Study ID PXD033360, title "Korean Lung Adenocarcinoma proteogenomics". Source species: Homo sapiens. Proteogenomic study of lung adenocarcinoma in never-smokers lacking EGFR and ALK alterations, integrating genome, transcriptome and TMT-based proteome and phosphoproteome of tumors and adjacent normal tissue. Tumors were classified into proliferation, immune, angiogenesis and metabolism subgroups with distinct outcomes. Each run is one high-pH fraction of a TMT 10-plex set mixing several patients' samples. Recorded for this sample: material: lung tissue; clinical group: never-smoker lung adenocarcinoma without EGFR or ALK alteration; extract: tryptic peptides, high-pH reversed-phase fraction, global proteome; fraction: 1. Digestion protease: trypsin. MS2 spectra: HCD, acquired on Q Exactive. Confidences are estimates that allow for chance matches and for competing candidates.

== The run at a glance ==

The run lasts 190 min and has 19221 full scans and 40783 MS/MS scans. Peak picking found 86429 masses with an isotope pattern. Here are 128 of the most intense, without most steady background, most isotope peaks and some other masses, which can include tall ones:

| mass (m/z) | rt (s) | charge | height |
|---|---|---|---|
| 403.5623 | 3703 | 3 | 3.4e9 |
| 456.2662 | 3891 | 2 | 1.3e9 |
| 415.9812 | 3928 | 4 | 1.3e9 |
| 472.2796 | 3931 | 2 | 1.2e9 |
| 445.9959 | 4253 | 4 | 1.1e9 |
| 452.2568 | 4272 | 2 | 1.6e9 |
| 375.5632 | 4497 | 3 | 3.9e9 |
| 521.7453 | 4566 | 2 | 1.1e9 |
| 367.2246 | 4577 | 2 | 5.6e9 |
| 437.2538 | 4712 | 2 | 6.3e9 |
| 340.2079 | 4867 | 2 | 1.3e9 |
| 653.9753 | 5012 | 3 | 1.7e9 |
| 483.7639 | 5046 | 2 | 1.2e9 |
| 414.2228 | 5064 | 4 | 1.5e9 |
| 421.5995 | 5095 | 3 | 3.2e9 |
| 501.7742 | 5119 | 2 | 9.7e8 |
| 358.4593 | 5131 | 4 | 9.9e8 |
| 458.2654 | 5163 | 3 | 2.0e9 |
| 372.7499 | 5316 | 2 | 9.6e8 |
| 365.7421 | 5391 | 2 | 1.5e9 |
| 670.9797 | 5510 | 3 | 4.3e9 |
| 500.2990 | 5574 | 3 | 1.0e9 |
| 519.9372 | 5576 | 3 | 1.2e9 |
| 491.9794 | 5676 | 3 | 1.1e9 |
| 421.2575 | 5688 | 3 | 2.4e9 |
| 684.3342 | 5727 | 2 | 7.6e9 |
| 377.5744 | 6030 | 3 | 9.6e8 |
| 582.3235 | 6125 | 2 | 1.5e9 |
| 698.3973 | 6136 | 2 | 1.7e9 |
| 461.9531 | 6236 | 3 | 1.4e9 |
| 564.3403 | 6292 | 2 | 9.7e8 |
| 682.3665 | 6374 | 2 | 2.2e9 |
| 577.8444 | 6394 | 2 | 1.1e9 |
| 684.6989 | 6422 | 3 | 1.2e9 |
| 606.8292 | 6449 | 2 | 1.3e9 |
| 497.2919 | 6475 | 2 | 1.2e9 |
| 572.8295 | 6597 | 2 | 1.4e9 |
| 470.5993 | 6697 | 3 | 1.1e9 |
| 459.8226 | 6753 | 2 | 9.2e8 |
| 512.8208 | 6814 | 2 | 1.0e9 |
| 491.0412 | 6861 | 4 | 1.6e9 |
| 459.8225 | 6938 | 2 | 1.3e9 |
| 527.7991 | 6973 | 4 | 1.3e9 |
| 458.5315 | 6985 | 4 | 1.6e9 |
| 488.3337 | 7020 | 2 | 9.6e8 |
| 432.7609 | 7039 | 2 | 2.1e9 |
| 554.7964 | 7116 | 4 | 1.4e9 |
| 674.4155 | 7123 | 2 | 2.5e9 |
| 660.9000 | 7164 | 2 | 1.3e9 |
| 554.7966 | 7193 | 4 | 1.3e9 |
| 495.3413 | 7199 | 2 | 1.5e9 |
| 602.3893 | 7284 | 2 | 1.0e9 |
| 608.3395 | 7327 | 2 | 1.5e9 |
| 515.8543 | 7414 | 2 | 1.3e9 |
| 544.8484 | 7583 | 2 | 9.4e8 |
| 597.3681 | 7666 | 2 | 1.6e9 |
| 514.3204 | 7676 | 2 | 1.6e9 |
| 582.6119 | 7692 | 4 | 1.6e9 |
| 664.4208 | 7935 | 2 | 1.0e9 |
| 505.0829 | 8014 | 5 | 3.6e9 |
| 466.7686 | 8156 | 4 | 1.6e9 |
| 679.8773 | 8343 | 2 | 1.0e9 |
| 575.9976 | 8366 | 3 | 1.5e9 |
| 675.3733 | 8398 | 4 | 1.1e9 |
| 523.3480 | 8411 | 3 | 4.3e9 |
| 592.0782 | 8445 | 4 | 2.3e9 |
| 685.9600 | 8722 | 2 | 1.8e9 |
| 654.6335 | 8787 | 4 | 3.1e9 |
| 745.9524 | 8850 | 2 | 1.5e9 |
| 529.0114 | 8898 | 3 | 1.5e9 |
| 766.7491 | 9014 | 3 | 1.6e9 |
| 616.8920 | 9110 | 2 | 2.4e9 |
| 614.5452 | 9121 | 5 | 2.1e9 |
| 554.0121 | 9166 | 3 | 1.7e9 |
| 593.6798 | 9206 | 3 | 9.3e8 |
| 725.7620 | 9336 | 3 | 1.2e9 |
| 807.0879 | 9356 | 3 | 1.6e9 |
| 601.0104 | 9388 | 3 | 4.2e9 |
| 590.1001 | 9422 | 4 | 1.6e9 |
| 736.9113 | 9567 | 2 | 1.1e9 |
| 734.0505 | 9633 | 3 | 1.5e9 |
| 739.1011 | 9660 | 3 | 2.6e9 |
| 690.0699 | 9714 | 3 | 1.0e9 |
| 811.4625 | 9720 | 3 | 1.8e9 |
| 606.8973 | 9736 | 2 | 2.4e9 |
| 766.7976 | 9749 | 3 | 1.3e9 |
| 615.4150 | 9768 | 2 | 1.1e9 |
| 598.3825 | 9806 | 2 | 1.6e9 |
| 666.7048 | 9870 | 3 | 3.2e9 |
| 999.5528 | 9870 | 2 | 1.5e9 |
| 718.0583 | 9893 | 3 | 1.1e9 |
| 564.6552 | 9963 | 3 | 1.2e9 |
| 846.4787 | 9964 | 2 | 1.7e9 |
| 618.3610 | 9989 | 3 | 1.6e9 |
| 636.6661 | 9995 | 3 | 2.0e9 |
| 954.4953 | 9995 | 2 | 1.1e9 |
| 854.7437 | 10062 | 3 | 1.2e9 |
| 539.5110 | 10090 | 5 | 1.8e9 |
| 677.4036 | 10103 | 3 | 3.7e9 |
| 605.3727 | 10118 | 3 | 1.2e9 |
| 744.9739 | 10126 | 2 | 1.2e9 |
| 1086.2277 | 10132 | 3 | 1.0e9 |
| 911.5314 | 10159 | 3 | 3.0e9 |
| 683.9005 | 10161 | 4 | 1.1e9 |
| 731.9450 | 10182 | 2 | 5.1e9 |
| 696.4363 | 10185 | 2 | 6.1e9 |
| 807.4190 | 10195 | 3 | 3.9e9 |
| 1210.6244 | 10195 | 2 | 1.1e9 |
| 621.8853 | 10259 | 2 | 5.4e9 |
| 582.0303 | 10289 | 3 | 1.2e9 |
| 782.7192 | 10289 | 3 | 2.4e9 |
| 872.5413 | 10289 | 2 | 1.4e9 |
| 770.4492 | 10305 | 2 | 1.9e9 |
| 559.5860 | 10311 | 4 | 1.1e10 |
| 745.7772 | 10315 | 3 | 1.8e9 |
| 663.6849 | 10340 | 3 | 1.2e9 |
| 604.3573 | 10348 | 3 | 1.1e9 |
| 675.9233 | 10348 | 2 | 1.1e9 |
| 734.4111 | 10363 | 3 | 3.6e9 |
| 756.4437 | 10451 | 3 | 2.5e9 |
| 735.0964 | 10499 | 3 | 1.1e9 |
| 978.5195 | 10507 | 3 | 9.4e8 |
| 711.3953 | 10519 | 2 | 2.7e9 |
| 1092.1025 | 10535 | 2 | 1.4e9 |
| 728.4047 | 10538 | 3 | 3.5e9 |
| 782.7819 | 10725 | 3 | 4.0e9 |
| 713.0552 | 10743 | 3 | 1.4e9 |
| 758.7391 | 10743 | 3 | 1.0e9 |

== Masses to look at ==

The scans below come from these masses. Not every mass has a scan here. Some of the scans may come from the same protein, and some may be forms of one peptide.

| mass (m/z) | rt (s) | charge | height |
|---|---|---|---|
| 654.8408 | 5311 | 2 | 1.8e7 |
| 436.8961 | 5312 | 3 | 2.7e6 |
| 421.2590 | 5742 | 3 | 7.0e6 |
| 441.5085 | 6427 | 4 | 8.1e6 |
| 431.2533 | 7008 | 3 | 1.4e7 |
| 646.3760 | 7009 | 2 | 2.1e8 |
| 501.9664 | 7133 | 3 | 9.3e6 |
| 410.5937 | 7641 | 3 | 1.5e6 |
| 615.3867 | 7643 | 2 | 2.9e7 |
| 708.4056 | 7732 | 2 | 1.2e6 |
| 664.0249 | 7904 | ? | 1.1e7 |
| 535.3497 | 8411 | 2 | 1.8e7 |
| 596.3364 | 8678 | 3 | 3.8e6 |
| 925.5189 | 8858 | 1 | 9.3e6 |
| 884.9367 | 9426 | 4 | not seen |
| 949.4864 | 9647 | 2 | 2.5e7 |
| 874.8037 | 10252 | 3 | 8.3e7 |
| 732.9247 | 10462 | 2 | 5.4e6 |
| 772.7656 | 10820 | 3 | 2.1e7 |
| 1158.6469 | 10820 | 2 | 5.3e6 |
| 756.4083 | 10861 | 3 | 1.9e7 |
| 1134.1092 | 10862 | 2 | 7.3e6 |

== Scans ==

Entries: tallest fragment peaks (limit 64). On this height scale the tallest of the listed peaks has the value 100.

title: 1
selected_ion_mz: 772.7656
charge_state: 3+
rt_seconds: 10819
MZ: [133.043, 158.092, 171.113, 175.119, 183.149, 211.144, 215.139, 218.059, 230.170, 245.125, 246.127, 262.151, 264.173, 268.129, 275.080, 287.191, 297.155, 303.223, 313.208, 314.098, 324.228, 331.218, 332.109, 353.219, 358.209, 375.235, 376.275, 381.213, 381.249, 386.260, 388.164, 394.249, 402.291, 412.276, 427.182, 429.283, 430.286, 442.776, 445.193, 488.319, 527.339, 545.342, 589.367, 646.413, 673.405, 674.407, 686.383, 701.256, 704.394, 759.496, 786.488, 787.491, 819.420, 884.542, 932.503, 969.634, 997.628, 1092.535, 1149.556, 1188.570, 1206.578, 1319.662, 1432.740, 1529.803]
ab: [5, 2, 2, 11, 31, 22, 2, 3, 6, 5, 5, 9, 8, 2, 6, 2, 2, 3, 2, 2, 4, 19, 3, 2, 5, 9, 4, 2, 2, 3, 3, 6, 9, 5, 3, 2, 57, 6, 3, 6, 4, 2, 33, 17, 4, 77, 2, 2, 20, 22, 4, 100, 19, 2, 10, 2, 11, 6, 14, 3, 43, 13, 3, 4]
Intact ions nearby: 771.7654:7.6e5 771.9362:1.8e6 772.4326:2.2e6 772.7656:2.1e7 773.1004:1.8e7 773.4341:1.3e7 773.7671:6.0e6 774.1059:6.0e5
Candidates: {"(+229.16)-TVPFLPLLGGC(+57.02)IDDTILSR": "99%"}
Annotated peaks:
787.491 b5
674.407 b4
430.286 b2
1206.578 y11
589.367 y5
183.149 internal-LP-CO
759.496 a5
211.144 internal-LP
704.394 y6
331.218 b1
819.420 y7
646.413 a4
1149.556 y10
1319.662 y12
175.119 y1
997.628 b7
932.503 y8
402.291 a2
262.151 y2
375.235 y3
1092.535 y9
275.080 internal-GGC(+57.02)
488.319 y4
230.170 cleaved tag
245.125 y2-NH3
412.276 b2-H2O
358.209 y3-NH3
133.043 immonium C(cam)
324.228 internal-LPL
527.339 b3
1529.803 y14
1432.740 y13
332.109 internal-DDT
445.193 internal-IDDT
218.059 internal-GC(+57.02)
303.223 a1
1188.570 y11-H2O
388.164 internal-LGGC(+57.02)
314.098 internal-DDT-H2O
158.092 y1-NH3
686.383 y6-H2O
884.542 b6
215.139 internal-TI
969.634 a7
381.249 internal-PLLG
171.113 internal-LG

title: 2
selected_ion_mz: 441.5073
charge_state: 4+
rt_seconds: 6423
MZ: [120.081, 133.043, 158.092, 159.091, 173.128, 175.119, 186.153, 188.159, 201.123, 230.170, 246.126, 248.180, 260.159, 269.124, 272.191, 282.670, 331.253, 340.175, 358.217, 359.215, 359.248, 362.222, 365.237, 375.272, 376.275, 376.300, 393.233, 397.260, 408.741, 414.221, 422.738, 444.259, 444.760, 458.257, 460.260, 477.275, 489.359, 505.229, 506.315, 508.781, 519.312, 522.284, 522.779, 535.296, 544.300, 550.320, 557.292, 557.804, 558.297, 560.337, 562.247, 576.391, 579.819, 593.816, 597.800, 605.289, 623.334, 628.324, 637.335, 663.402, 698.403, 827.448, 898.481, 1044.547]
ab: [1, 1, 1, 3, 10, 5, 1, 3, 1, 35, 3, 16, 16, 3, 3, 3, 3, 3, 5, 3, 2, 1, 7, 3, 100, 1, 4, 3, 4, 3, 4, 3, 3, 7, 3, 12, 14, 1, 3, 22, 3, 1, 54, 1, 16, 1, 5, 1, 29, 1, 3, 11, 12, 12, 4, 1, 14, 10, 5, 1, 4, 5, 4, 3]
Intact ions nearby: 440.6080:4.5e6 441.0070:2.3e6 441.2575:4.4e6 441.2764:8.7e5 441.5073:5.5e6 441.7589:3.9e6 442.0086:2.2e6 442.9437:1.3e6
Candidates: {"(+229.16)-ETVREAEAASIK(+229.16) via the M+1 peak": "99%"}
Annotated peaks:
376.275 y1
522.779 b7^2
230.170 cleaved tag
558.297 b8^2
489.359 y2
593.816 b9^2
576.391 y3
628.324 b10-H2O^2
173.128 internal-TV-CO
458.257 b6^2
637.335 b10^2
827.448 b5-NH3
358.217 b4^2
422.738 b5^2
698.403 b4-NH3
898.481 b6-NH3
460.260 b2
414.221 b5-NH3^2
359.215 b1
1044.547 b7
359.248 y1-NH3
201.123 internal-TV

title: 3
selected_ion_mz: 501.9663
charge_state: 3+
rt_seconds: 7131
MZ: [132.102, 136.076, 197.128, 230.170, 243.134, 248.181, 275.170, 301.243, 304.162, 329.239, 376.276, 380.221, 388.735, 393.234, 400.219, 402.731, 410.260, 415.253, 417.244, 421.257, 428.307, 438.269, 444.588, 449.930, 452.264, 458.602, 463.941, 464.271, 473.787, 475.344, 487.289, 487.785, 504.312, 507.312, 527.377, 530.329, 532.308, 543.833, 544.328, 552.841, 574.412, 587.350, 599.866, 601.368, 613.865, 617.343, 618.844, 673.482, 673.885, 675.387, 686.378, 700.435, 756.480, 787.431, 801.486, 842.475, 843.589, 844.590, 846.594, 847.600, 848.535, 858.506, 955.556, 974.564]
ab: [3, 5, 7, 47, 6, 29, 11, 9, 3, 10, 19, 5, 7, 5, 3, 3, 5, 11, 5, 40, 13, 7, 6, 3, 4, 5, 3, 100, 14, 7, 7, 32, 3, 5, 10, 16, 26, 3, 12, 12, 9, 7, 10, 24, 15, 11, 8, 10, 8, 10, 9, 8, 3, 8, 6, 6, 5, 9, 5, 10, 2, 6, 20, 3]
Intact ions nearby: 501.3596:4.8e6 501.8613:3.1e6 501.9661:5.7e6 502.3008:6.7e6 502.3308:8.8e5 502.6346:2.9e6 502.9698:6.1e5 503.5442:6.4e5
Candidates: {"(+229.16)-YRPGTVALREI": "99%"}
Annotated peaks:
230.170 cleaved tag
487.785 b7^2
532.308 b2-NH3
601.368 y5
955.556 y9
530.329 y4
613.865 b9-NH3^2
544.328 b8^2
275.170 b2^2
686.378 b4-NH3
787.431 b5-NH3
700.435 y6
243.134 y2-H2O
801.486 y7
858.506 y8
393.234 b1
417.244 y3
136.076 immonium Y
452.264 b6^2
974.564 b7
400.219 y3-NH3
402.731 b5^2
132.102 y1

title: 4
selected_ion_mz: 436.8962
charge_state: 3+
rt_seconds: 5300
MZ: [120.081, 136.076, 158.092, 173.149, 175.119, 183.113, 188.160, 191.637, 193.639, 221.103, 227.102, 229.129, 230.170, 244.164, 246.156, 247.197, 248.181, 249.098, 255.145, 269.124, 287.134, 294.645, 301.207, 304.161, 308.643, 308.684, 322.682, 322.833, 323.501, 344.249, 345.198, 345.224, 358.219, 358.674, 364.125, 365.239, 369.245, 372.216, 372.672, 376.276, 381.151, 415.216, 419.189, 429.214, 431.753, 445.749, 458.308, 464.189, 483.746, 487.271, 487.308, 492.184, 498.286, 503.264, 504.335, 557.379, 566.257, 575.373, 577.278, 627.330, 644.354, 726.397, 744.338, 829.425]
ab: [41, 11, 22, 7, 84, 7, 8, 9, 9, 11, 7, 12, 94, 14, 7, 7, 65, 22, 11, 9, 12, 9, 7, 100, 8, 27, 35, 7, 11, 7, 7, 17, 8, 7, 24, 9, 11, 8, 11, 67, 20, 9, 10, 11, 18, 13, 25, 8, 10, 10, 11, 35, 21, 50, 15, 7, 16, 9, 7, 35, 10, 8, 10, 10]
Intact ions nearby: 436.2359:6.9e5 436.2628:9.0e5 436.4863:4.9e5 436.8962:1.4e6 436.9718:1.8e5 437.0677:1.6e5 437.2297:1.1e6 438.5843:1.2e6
Candidates: {"(+229.16)-REEVFDER": "99%"}
Annotated peaks:
304.161 y2
230.170 cleaved tag
175.119 y1
503.264 b6^2
120.081 immonium F
627.330 b3-NH3
322.682 b3^2
158.092 y1-NH3
498.286 b2-NH3
566.257 y4
445.749 b5^2
287.134 y2-NH3
419.189 y3
644.354 b3
193.639 b1^2
726.397 b4-NH3
372.216 b4^2

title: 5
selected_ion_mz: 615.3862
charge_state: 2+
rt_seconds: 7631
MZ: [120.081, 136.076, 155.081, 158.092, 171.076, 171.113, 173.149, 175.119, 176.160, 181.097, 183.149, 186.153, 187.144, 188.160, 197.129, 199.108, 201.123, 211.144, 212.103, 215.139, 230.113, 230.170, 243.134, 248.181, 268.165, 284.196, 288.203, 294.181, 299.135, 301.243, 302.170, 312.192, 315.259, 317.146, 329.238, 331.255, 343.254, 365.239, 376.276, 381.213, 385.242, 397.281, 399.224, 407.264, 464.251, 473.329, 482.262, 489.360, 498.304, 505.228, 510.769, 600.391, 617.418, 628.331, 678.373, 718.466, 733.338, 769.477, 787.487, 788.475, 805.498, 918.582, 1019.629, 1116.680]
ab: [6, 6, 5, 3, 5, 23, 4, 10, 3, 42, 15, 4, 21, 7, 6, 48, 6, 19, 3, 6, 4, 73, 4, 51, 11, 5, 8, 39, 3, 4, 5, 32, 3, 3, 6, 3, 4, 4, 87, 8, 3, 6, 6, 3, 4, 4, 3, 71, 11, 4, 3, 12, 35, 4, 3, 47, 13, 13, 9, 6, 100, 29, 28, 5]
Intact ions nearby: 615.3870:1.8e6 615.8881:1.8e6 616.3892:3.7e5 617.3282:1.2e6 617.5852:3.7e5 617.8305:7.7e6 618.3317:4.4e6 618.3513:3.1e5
Candidates: {"IPTISTQLK(+229.16)": "99%"}
Annotated peaks:
805.498 y5
376.276 y1
230.170 cleaved tag
489.360 y2
199.108 internal-PT
718.466 y4
181.097 internal-PT-H2O
294.181 b3-H2O
617.418 y3
312.192 b3
918.582 y6
1019.629 y7
171.113 internal-PT-CO
187.144 internal-TI-CO
211.144 b2
183.149 a2
600.391 y3-NH3
787.487 y5-H2O
197.129 internal-TI-H2O
215.139 internal-TI
399.224 internal-PTIS
201.123 internal-IS
788.475 y5-NH3
302.170 internal-TIS
284.196 a3
1116.680 y8
628.331 internal-PTISTQ
230.113 internal-TQ
299.135 internal-STQ-H2O
407.264 b4-H2O
317.146 internal-STQ
212.103 internal-TQ-H2O

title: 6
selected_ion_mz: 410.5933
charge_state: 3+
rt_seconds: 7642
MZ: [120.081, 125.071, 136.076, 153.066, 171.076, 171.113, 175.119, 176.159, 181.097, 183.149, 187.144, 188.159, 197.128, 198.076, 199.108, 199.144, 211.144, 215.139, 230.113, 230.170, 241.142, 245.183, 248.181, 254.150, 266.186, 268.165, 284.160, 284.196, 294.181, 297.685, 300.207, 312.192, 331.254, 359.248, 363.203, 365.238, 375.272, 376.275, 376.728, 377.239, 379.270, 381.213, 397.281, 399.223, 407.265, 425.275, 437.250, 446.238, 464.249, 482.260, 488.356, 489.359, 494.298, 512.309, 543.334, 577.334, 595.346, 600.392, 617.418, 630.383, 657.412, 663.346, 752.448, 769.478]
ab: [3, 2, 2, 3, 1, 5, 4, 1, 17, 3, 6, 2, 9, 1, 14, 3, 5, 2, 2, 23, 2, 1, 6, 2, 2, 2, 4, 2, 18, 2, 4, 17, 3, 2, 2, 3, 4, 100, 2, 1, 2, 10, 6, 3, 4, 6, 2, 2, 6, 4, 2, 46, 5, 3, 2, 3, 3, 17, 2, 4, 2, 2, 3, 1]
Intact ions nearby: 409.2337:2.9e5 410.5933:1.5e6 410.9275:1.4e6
Same neutral mass as scan 5, at another charge and at about the same time. Recurring here: that scan's b2, b3, y1, y2 and y3.
Candidates: {"IPTISTQLK(+229.16)": "99%"}
Annotated peaks:
376.275 y1
489.359 y2
230.170 cleaved tag
294.181 b3-H2O
312.192 b3
181.097 internal-PT-H2O
600.392 y3-NH3
199.108 internal-PT
197.128 internal-TI-H2O
397.281 a4
187.144 internal-TI-CO
425.275 b4
171.113 internal-PT-CO
211.144 b2
494.298 b5-H2O
407.265 b4-H2O
183.149 a2
399.223 internal-PTIS
512.309 b5
595.346 b6-H2O
617.418 y3
359.248 y1-NH3
215.139 internal-TI
230.113 internal-TQ
284.196 a3
245.183 y2^2

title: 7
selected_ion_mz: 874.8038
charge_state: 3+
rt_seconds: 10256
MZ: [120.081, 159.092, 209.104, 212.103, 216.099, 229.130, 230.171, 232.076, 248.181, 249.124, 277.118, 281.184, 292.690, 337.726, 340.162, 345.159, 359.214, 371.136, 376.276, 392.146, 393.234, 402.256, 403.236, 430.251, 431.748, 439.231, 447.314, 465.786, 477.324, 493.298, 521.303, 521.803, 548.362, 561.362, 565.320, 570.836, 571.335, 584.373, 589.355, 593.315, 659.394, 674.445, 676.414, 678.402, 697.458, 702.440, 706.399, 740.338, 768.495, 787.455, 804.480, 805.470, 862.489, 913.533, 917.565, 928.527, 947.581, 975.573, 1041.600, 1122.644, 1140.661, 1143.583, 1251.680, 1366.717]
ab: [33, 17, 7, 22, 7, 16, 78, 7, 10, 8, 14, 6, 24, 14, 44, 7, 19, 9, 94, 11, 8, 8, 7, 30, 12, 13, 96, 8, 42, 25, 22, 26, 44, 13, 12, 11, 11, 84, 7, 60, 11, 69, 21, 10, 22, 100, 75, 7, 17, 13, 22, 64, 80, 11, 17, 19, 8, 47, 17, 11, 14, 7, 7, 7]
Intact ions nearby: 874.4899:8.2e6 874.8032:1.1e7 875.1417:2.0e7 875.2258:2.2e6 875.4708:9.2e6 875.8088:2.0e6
Candidates: {"(+229.16)-EAYLVGLFEDTNLC(+57.02)AIHAK(+229.16)": "99%"}
Annotated peaks:
447.314 y2
376.276 y1
584.373 y3
862.489 b6
230.171 cleaved tag
706.399 b4
805.470 b5
593.315 b3
975.573 b7
120.081 immonium F
430.251 b2
521.803 y7^2 13C
292.690 y3^2
697.458 y4
521.303 y7^2
928.527 y6
359.214 b1
768.495 y5
277.118 internal-FE
787.455 b5-H2O
565.320 a3
1122.644 b8
392.146 internal-FED
678.402 a4
249.124 internal-FE-CO
402.256 a2
947.581 a7
1251.680 b9
209.104 internal-HA
216.099 internal-TN
1366.717 b10
345.159 internal-LC(+57.02)A
232.076 internal-C(+57.02)A

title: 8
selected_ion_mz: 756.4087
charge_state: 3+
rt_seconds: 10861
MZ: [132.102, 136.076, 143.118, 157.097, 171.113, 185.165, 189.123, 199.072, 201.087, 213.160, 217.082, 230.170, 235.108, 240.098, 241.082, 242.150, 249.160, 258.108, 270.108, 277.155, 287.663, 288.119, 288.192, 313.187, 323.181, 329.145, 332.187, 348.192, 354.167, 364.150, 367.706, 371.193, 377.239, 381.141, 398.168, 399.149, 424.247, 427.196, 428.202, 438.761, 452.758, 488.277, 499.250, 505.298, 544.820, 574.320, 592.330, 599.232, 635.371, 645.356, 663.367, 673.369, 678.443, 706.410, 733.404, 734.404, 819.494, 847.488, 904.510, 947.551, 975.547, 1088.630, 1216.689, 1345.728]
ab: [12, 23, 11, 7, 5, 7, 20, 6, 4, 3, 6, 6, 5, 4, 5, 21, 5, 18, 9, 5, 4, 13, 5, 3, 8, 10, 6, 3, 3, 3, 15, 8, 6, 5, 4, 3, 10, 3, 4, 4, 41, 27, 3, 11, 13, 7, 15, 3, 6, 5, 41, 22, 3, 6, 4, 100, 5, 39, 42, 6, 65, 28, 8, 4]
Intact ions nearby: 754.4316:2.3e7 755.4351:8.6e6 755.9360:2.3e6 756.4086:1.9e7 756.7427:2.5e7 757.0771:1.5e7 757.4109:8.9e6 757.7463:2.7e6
Candidates: {"(+229.16)-FQSAAIGALQEASEAYLVGL": "99%"}
Annotated peaks:
734.404 b5
975.547 b8
904.510 b7
663.367 b4
847.488 b6
1088.630 b9
136.076 immonium Y
242.150 internal-LQ
189.123 y2
258.108 internal-QE
592.330 b3
288.119 internal-EAS
132.102 y1
505.298 b2
329.145 internal-QEA
270.108 internal-EAS-H2O
1216.689 b10
371.193 internal-LQE
157.097 internal-VG
574.320 b3-H2O
185.165 internal-LV-CO
635.371 y6
217.082 internal-SE
377.239 b1
199.072 internal-SE-H2O
947.551 a8
706.410 a5
230.170 cleaved tag
288.192 y3
171.113 y2-H2O
235.108 internal-AY
277.155 internal-YL
645.356 b4-H2O
819.494 a6
249.160 internal-YL-CO
1345.728 b11
240.098 internal-QE-H2O
201.087 internal-EA
364.150 internal-EAY
213.160 internal-LV
313.187 internal-ALQ
348.192 internal-AYL

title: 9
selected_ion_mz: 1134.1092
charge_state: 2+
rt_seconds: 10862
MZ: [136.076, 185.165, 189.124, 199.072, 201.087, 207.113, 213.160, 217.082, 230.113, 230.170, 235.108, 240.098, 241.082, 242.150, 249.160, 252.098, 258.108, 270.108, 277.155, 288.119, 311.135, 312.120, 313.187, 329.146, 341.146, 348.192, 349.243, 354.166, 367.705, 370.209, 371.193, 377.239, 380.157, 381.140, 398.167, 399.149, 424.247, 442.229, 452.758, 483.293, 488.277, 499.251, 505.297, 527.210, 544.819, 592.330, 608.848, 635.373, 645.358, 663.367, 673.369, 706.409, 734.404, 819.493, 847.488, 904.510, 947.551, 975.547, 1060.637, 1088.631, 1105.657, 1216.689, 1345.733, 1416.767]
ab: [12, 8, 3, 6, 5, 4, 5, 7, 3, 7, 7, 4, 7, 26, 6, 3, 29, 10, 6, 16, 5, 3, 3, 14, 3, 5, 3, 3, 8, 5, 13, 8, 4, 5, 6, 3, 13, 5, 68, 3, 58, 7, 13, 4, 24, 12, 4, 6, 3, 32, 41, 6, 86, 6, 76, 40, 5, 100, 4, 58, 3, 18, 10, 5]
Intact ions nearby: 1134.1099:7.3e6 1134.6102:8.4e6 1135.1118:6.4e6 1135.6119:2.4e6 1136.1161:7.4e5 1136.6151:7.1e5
The same neutral mass as scan 8, in a different charge state and at about the same time. Shared peaks include scan 8's b6, b7, b8, b9, b10, b11, y2 and y6.
Candidates: {"(+229.16)-FQSAAIGALQEASEAYLVGL": "99%"}
Annotated peaks:
975.547 b8
734.404 b5
847.488 b6
1088.631 b9
904.510 b7
663.367 b4
258.108 internal-QE
242.150 internal-LQ
1216.689 b10
288.119 internal-EAS
329.146 internal-QEA
371.193 internal-LQE
505.297 b2
592.330 b3
136.076 immonium Y
270.108 internal-EAS-H2O
1345.733 b11
377.239 b1
185.165 internal-LV-CO
217.082 internal-SE
235.108 internal-AY
230.170 cleaved tag
706.409 a5
277.155 internal-YL
199.072 internal-SE-H2O
819.493 a6
635.373 y6
249.160 internal-YL-CO
1416.767 b12
442.229 internal-ALQE
947.551 a8
213.160 internal-LV
201.087 internal-EA
348.192 internal-AYL
311.135 internal-QEA-H2O
370.209 internal-GALQ
207.113 internal-AY-CO
1060.637 a9
240.098 internal-QE-H2O
313.187 internal-ALQ
230.113 internal-SAA
645.358 b4-H2O
189.124 y2
349.243 a1

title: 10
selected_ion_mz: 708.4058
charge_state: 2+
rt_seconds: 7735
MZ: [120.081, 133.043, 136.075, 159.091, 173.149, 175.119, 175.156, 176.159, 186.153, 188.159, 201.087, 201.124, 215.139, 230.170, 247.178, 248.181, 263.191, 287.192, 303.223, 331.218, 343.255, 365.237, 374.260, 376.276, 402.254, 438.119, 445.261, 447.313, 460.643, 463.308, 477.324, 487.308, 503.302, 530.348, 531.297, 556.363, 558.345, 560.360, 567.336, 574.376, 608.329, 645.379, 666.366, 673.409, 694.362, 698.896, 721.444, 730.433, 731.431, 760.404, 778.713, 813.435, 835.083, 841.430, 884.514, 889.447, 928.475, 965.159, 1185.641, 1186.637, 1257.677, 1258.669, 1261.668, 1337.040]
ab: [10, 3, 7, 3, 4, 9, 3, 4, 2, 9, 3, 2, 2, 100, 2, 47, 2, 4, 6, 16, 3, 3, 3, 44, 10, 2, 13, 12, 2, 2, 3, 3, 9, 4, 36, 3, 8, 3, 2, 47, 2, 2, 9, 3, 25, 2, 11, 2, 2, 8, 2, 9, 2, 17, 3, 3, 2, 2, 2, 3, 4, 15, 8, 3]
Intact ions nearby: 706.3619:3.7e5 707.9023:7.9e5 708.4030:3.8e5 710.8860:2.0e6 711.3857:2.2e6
Candidates: {"(+229.16)-TAEYFPTK(+229.16) via the M+1 peak": "99%"}
Annotated peaks:
230.170 cleaved tag
574.376 y3
376.276 y1
531.297 b3
694.362 b4
841.430 b5
331.218 b1
721.444 y4
402.254 b2
120.081 immonium F
503.302 a3
813.435 a5
666.366 a4
136.075 immonium Y
303.223 a1
374.260 a2
477.324 y2
556.363 y3-H2O
884.514 y5
201.087 internal-AE
698.896 parent-H2O^2

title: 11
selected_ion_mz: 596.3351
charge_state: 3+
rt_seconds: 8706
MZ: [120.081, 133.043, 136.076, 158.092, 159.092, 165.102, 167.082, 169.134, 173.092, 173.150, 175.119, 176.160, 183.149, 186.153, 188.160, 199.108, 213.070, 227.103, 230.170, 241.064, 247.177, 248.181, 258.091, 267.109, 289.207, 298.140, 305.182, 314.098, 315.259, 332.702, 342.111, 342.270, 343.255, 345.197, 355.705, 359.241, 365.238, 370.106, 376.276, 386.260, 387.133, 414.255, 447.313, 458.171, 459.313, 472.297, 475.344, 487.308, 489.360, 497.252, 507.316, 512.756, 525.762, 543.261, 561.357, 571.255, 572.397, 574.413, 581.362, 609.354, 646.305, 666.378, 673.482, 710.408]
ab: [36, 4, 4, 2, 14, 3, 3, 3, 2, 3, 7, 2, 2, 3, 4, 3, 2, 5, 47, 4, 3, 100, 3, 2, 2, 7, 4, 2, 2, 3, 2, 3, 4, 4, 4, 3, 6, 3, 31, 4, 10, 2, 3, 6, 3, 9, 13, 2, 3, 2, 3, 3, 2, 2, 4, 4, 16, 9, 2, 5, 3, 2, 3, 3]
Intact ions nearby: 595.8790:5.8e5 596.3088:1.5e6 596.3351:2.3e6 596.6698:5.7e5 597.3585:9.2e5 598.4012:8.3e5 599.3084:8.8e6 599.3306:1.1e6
Candidates: {"(+229.16)-IEHTWDGFPVK(+229.16)": "99%"}
Annotated peaks:
230.170 cleaved tag
120.081 immonium F
376.276 y1
572.397 y3
159.092 immonium W
475.344 y2
472.297 b2
609.354 b3
343.255 b1
355.705 b4^2
305.182 b3^2
710.408 b4
315.259 a1
525.762 b7-H2O^2
581.362 a3
497.252 b6-H2O^2

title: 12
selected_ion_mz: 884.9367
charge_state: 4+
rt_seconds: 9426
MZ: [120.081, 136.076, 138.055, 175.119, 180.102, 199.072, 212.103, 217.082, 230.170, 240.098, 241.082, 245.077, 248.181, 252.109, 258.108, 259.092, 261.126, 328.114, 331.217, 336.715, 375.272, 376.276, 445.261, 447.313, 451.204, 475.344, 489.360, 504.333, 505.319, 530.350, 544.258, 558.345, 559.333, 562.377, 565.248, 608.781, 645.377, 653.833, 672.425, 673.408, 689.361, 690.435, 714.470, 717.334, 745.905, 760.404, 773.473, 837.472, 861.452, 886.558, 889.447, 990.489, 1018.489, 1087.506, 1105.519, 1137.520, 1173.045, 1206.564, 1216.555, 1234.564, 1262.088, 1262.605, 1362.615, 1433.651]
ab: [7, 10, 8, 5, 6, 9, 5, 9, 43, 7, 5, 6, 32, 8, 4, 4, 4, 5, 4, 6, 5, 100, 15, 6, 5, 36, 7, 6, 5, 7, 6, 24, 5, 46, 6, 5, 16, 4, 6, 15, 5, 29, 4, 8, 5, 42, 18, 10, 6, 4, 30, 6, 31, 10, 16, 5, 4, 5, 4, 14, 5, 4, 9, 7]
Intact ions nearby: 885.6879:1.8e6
Candidates: {"(+229.16)-TNISDEESEQATEM(+15.99)LVHNAQNLM(+15.99)QSVK(+229.16)": "99%"}
Annotated peaks:
376.276 y1
562.377 y3
230.170 cleaved tag
760.404 b5
475.344 y2
1018.489 b7
889.447 b6
690.435 y4
558.345 b3
773.473 y5-CH4SO
645.377 b4
1105.519 b8
445.261 b2
673.408 y4-NH3
1234.564 b9
837.472 y5
1087.506 b8-H2O
1362.615 b10
217.082 internal-ES
199.072 internal-ES-H2O
252.109 internal-HN
240.098 internal-EQ-H2O
1433.651 b11
530.350 a3
245.077 internal-DE
672.425 y4-H2O
336.715 y4-H2O^2
861.452 a6
990.489 a7
451.204 internal-HNAQ
1137.520 b18^2
241.082 internal-EE-H2O
1206.564 a9
331.217 b1
886.558 y6-CH4SO
259.092 internal-EE
258.108 internal-EQ
1173.045 b19^2
1216.555 b9-H2O
261.126 internal-M(+15.99)L

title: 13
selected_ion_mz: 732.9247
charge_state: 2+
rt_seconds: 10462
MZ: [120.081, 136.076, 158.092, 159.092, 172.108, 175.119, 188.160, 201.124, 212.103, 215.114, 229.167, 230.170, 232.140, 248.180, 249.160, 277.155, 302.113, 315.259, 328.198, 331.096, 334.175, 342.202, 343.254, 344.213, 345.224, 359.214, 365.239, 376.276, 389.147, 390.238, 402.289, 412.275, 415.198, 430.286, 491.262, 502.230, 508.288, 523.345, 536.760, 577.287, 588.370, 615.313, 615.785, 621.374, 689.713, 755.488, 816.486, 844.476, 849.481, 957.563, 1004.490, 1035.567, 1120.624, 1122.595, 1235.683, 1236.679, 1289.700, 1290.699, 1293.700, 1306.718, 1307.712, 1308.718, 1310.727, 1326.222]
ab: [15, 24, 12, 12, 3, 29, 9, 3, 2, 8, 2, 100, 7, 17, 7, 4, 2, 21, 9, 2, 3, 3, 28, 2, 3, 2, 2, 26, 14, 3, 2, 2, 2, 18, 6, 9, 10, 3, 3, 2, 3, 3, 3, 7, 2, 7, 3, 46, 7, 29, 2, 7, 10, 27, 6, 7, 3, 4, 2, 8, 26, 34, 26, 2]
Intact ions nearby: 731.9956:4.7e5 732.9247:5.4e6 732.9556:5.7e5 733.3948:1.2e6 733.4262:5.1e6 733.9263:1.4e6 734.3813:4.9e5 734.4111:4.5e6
Candidates: {"(+229.16)-LSWDLIYLGR": "99%"}
Annotated peaks:
230.170 cleaved tag
844.476 b5
175.119 y1
957.563 b6
343.254 b1
1122.595 y9
136.076 immonium Y
315.259 a1
430.286 b2
389.147 internal-SWD
159.092 immonium W
158.092 y1-NH3
508.288 y4
1120.624 b7
502.230 internal-SWDL
328.198 y3-NH3
215.114 y2-NH3
249.160 internal-IY-CO
849.481 y7
232.140 y2
1035.567 y8
621.374 y5
491.262 y4-NH3
277.155 internal-IY
588.370 a3
345.224 y3
342.202 internal-DLI
390.238 internal-LIY
816.486 a5
334.175 internal-YLG
402.289 a2
412.275 b2-H2O
302.113 internal-WD
415.198 internal-WDL

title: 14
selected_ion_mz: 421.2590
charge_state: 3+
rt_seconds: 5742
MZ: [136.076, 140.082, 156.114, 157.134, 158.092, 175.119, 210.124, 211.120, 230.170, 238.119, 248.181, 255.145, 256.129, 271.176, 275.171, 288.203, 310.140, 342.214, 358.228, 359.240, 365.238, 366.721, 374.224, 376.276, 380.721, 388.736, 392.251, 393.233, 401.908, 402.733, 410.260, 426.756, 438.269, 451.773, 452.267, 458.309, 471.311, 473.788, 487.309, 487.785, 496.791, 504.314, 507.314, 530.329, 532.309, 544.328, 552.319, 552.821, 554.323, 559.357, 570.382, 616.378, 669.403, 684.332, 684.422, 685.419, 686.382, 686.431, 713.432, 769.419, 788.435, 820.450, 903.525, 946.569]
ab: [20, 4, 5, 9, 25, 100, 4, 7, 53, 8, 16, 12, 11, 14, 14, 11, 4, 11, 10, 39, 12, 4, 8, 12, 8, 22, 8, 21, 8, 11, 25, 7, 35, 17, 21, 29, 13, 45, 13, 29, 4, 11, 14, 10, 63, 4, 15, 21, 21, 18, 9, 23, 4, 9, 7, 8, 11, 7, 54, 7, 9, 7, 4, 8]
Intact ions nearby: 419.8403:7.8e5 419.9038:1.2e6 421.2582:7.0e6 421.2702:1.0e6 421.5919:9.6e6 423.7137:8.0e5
Relative to scan 3, this peptide measures about 242.12 Da lighter. Shared peaks include that scan's b1, b2^2, b5^2, b6^2, b7^2 and b8^2. Moved by the same mass: scan 3's y3 to 175.119 (y1 here), y4 to 288.203 (y2 here), y5 to 359.240 (y3 here), y6 to 458.309 (y4 here), y7 to 559.357 (y5 here).
Candidates: {"(+229.16)-YRPGTVALR": "99%"}
Annotated peaks:
175.119 y1
532.309 b2-NH3
713.432 y7
230.170 cleaved tag
359.240 y3
487.785 b7^2
458.309 y4
158.092 y1-NH3
616.378 y6
452.267 b6^2
393.233 b1
136.076 immonium Y
559.357 y5
271.176 y2-NH3
275.171 b2^2
365.238 a1
402.733 b5^2
288.203 y2
342.214 y3-NH3
686.382 b4-NH3
256.129 internal-PGT
238.119 internal-PGT-H2O
426.756 y8-NH3^2
544.328 b8^2
903.525 b6

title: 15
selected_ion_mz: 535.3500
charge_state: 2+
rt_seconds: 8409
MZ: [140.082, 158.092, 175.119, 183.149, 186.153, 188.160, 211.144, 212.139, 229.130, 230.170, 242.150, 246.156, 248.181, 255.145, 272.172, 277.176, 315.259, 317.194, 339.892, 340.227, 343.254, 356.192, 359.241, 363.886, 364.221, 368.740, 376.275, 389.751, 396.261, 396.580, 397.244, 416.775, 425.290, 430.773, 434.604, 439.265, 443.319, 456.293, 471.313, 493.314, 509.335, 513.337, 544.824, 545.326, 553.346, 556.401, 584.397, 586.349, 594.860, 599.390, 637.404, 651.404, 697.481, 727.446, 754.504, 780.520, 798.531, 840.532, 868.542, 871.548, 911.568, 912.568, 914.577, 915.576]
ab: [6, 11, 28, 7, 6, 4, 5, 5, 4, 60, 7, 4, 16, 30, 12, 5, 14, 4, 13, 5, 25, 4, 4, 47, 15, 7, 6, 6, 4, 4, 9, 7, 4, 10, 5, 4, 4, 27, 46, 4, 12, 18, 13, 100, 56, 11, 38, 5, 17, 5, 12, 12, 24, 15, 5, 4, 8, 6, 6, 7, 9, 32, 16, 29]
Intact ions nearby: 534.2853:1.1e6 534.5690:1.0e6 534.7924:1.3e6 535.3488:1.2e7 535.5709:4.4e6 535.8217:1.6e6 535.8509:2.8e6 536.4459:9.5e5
Candidates: {"(+229.16)-LQILTPR": "99%"}
Annotated peaks:
230.170 cleaved tag
471.313 b2
584.397 b3
255.145 y2-NH3
175.119 y1
343.254 b1
697.481 b4
727.446 y6
315.259 a1
272.172 y2
556.401 a3
158.092 y1-NH3
798.531 b5
599.390 y5
780.520 b5-H2O
356.192 y3-NH3
443.319 a2

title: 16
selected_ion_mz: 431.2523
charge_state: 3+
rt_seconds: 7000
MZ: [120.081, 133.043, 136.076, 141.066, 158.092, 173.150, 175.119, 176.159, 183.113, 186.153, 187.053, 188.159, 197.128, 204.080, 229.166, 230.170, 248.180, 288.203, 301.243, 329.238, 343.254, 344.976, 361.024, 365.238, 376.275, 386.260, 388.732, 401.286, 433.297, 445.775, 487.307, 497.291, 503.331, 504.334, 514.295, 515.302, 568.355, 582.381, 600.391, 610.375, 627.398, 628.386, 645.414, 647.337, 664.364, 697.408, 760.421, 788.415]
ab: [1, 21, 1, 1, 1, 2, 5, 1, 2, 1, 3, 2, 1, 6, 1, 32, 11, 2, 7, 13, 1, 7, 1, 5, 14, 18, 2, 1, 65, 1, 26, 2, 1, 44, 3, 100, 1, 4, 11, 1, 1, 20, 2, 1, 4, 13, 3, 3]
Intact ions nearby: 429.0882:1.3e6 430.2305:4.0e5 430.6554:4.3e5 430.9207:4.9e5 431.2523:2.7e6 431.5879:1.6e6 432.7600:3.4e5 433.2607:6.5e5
Candidates: {"(+229.16)-VGELC(+57.02)AGK(+229.16)": "99%"}
Annotated peaks:
515.302 b3
433.297 y2
504.334 y3
230.170 cleaved tag
487.307 a3
133.043 immonium C(cam)
628.386 b4
386.260 b2
376.275 y1
329.238 b1
600.391 a4
301.243 a1
664.364 y4
760.421 y5-NH3
788.415 b5
497.291 b3-H2O
610.375 b4-H2O
647.337 y4-NH3

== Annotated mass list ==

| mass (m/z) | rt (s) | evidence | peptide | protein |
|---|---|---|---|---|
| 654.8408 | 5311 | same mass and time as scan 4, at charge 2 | (+229.16)-REEVFDER | VCL |
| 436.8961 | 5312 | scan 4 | (+229.16)-REEVFDER | VCL |
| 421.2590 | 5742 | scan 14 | (+229.16)-YRPGTVALR | H3-3A (or a close relative) |
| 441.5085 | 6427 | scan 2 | (+229.16)-ETVREAEAASIK(+229.16) via the M+1 peak | VCL |
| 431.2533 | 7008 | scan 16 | (+229.16)-VGELC(+57.02)AGK(+229.16) | VCL |
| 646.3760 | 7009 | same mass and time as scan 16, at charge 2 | (+229.16)-VGELC(+57.02)AGK(+229.16) | VCL |
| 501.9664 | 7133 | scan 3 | (+229.16)-YRPGTVALREI | H3-3A (or a close relative) |
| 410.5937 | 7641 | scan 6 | IPTISTQLK(+229.16) | VCL |
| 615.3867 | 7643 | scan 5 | IPTISTQLK(+229.16) | VCL |
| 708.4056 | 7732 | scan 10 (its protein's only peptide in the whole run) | (+229.16)-TAEYFPTK(+229.16) via the M+1 peak | CERCAM (rests on one peptide) |
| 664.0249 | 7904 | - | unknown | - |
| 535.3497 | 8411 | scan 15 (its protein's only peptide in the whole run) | (+229.16)-LQILTPR | ZNF185 (rests on one peptide) |
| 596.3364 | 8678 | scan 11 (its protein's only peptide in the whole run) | (+229.16)-IEHTWDGFPVK(+229.16) | C4orf33 (rests on one peptide) |
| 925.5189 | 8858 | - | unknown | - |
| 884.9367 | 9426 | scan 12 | (+229.16)-TNISDEESEQATEM(+15.99)LVHNAQNLM(+15.99)QSVK(+229.16) | VCL |
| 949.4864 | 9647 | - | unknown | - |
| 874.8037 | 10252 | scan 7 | (+229.16)-EAYLVGLFEDTNLC(+57.02)AIHAK(+229.16) | H3-3A (or a close relative) |
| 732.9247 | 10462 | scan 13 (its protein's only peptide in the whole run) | (+229.16)-LSWDLIYLGR | CERCAM (rests on one peptide) |
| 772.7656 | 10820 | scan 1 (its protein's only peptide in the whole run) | (+229.16)-TVPFLPLLGGC(+57.02)IDDTILSR | MRPL10 (rests on one peptide) |
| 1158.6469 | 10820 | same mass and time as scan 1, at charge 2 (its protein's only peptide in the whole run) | (+229.16)-TVPFLPLLGGC(+57.02)IDDTILSR | MRPL10 (rests on one peptide) |
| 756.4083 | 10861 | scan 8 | (+229.16)-FQSAAIGALQEASEAYLVGL | H3-3A |
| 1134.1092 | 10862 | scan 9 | (+229.16)-FQSAAIGALQEASEAYLVGL | H3-3A |

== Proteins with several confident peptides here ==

- Scans 2, 4, 5, 6, 12 and 16: 5 peptides of Vinculin (VCL, P18206). These scans cover residues 309-316, 622-629, 1056-1064 and 1077-1115 of its 1134 residues.
- Scans 3, 7, 8, 9 and 14: 4 peptides of Histone H3.3 (H3-3A, P84243). These scans cover residues 42-52 and 85-116 of its 136 residues. 3 of the peptides could also come from a close relative.
- Scans 10 and 13: 2 peptides of Inactive glycosyltransferase 25 family member 3 (CERCAM, Q5T4B2). These scans cover residues 193-200 and 439-448 of its 595 residues.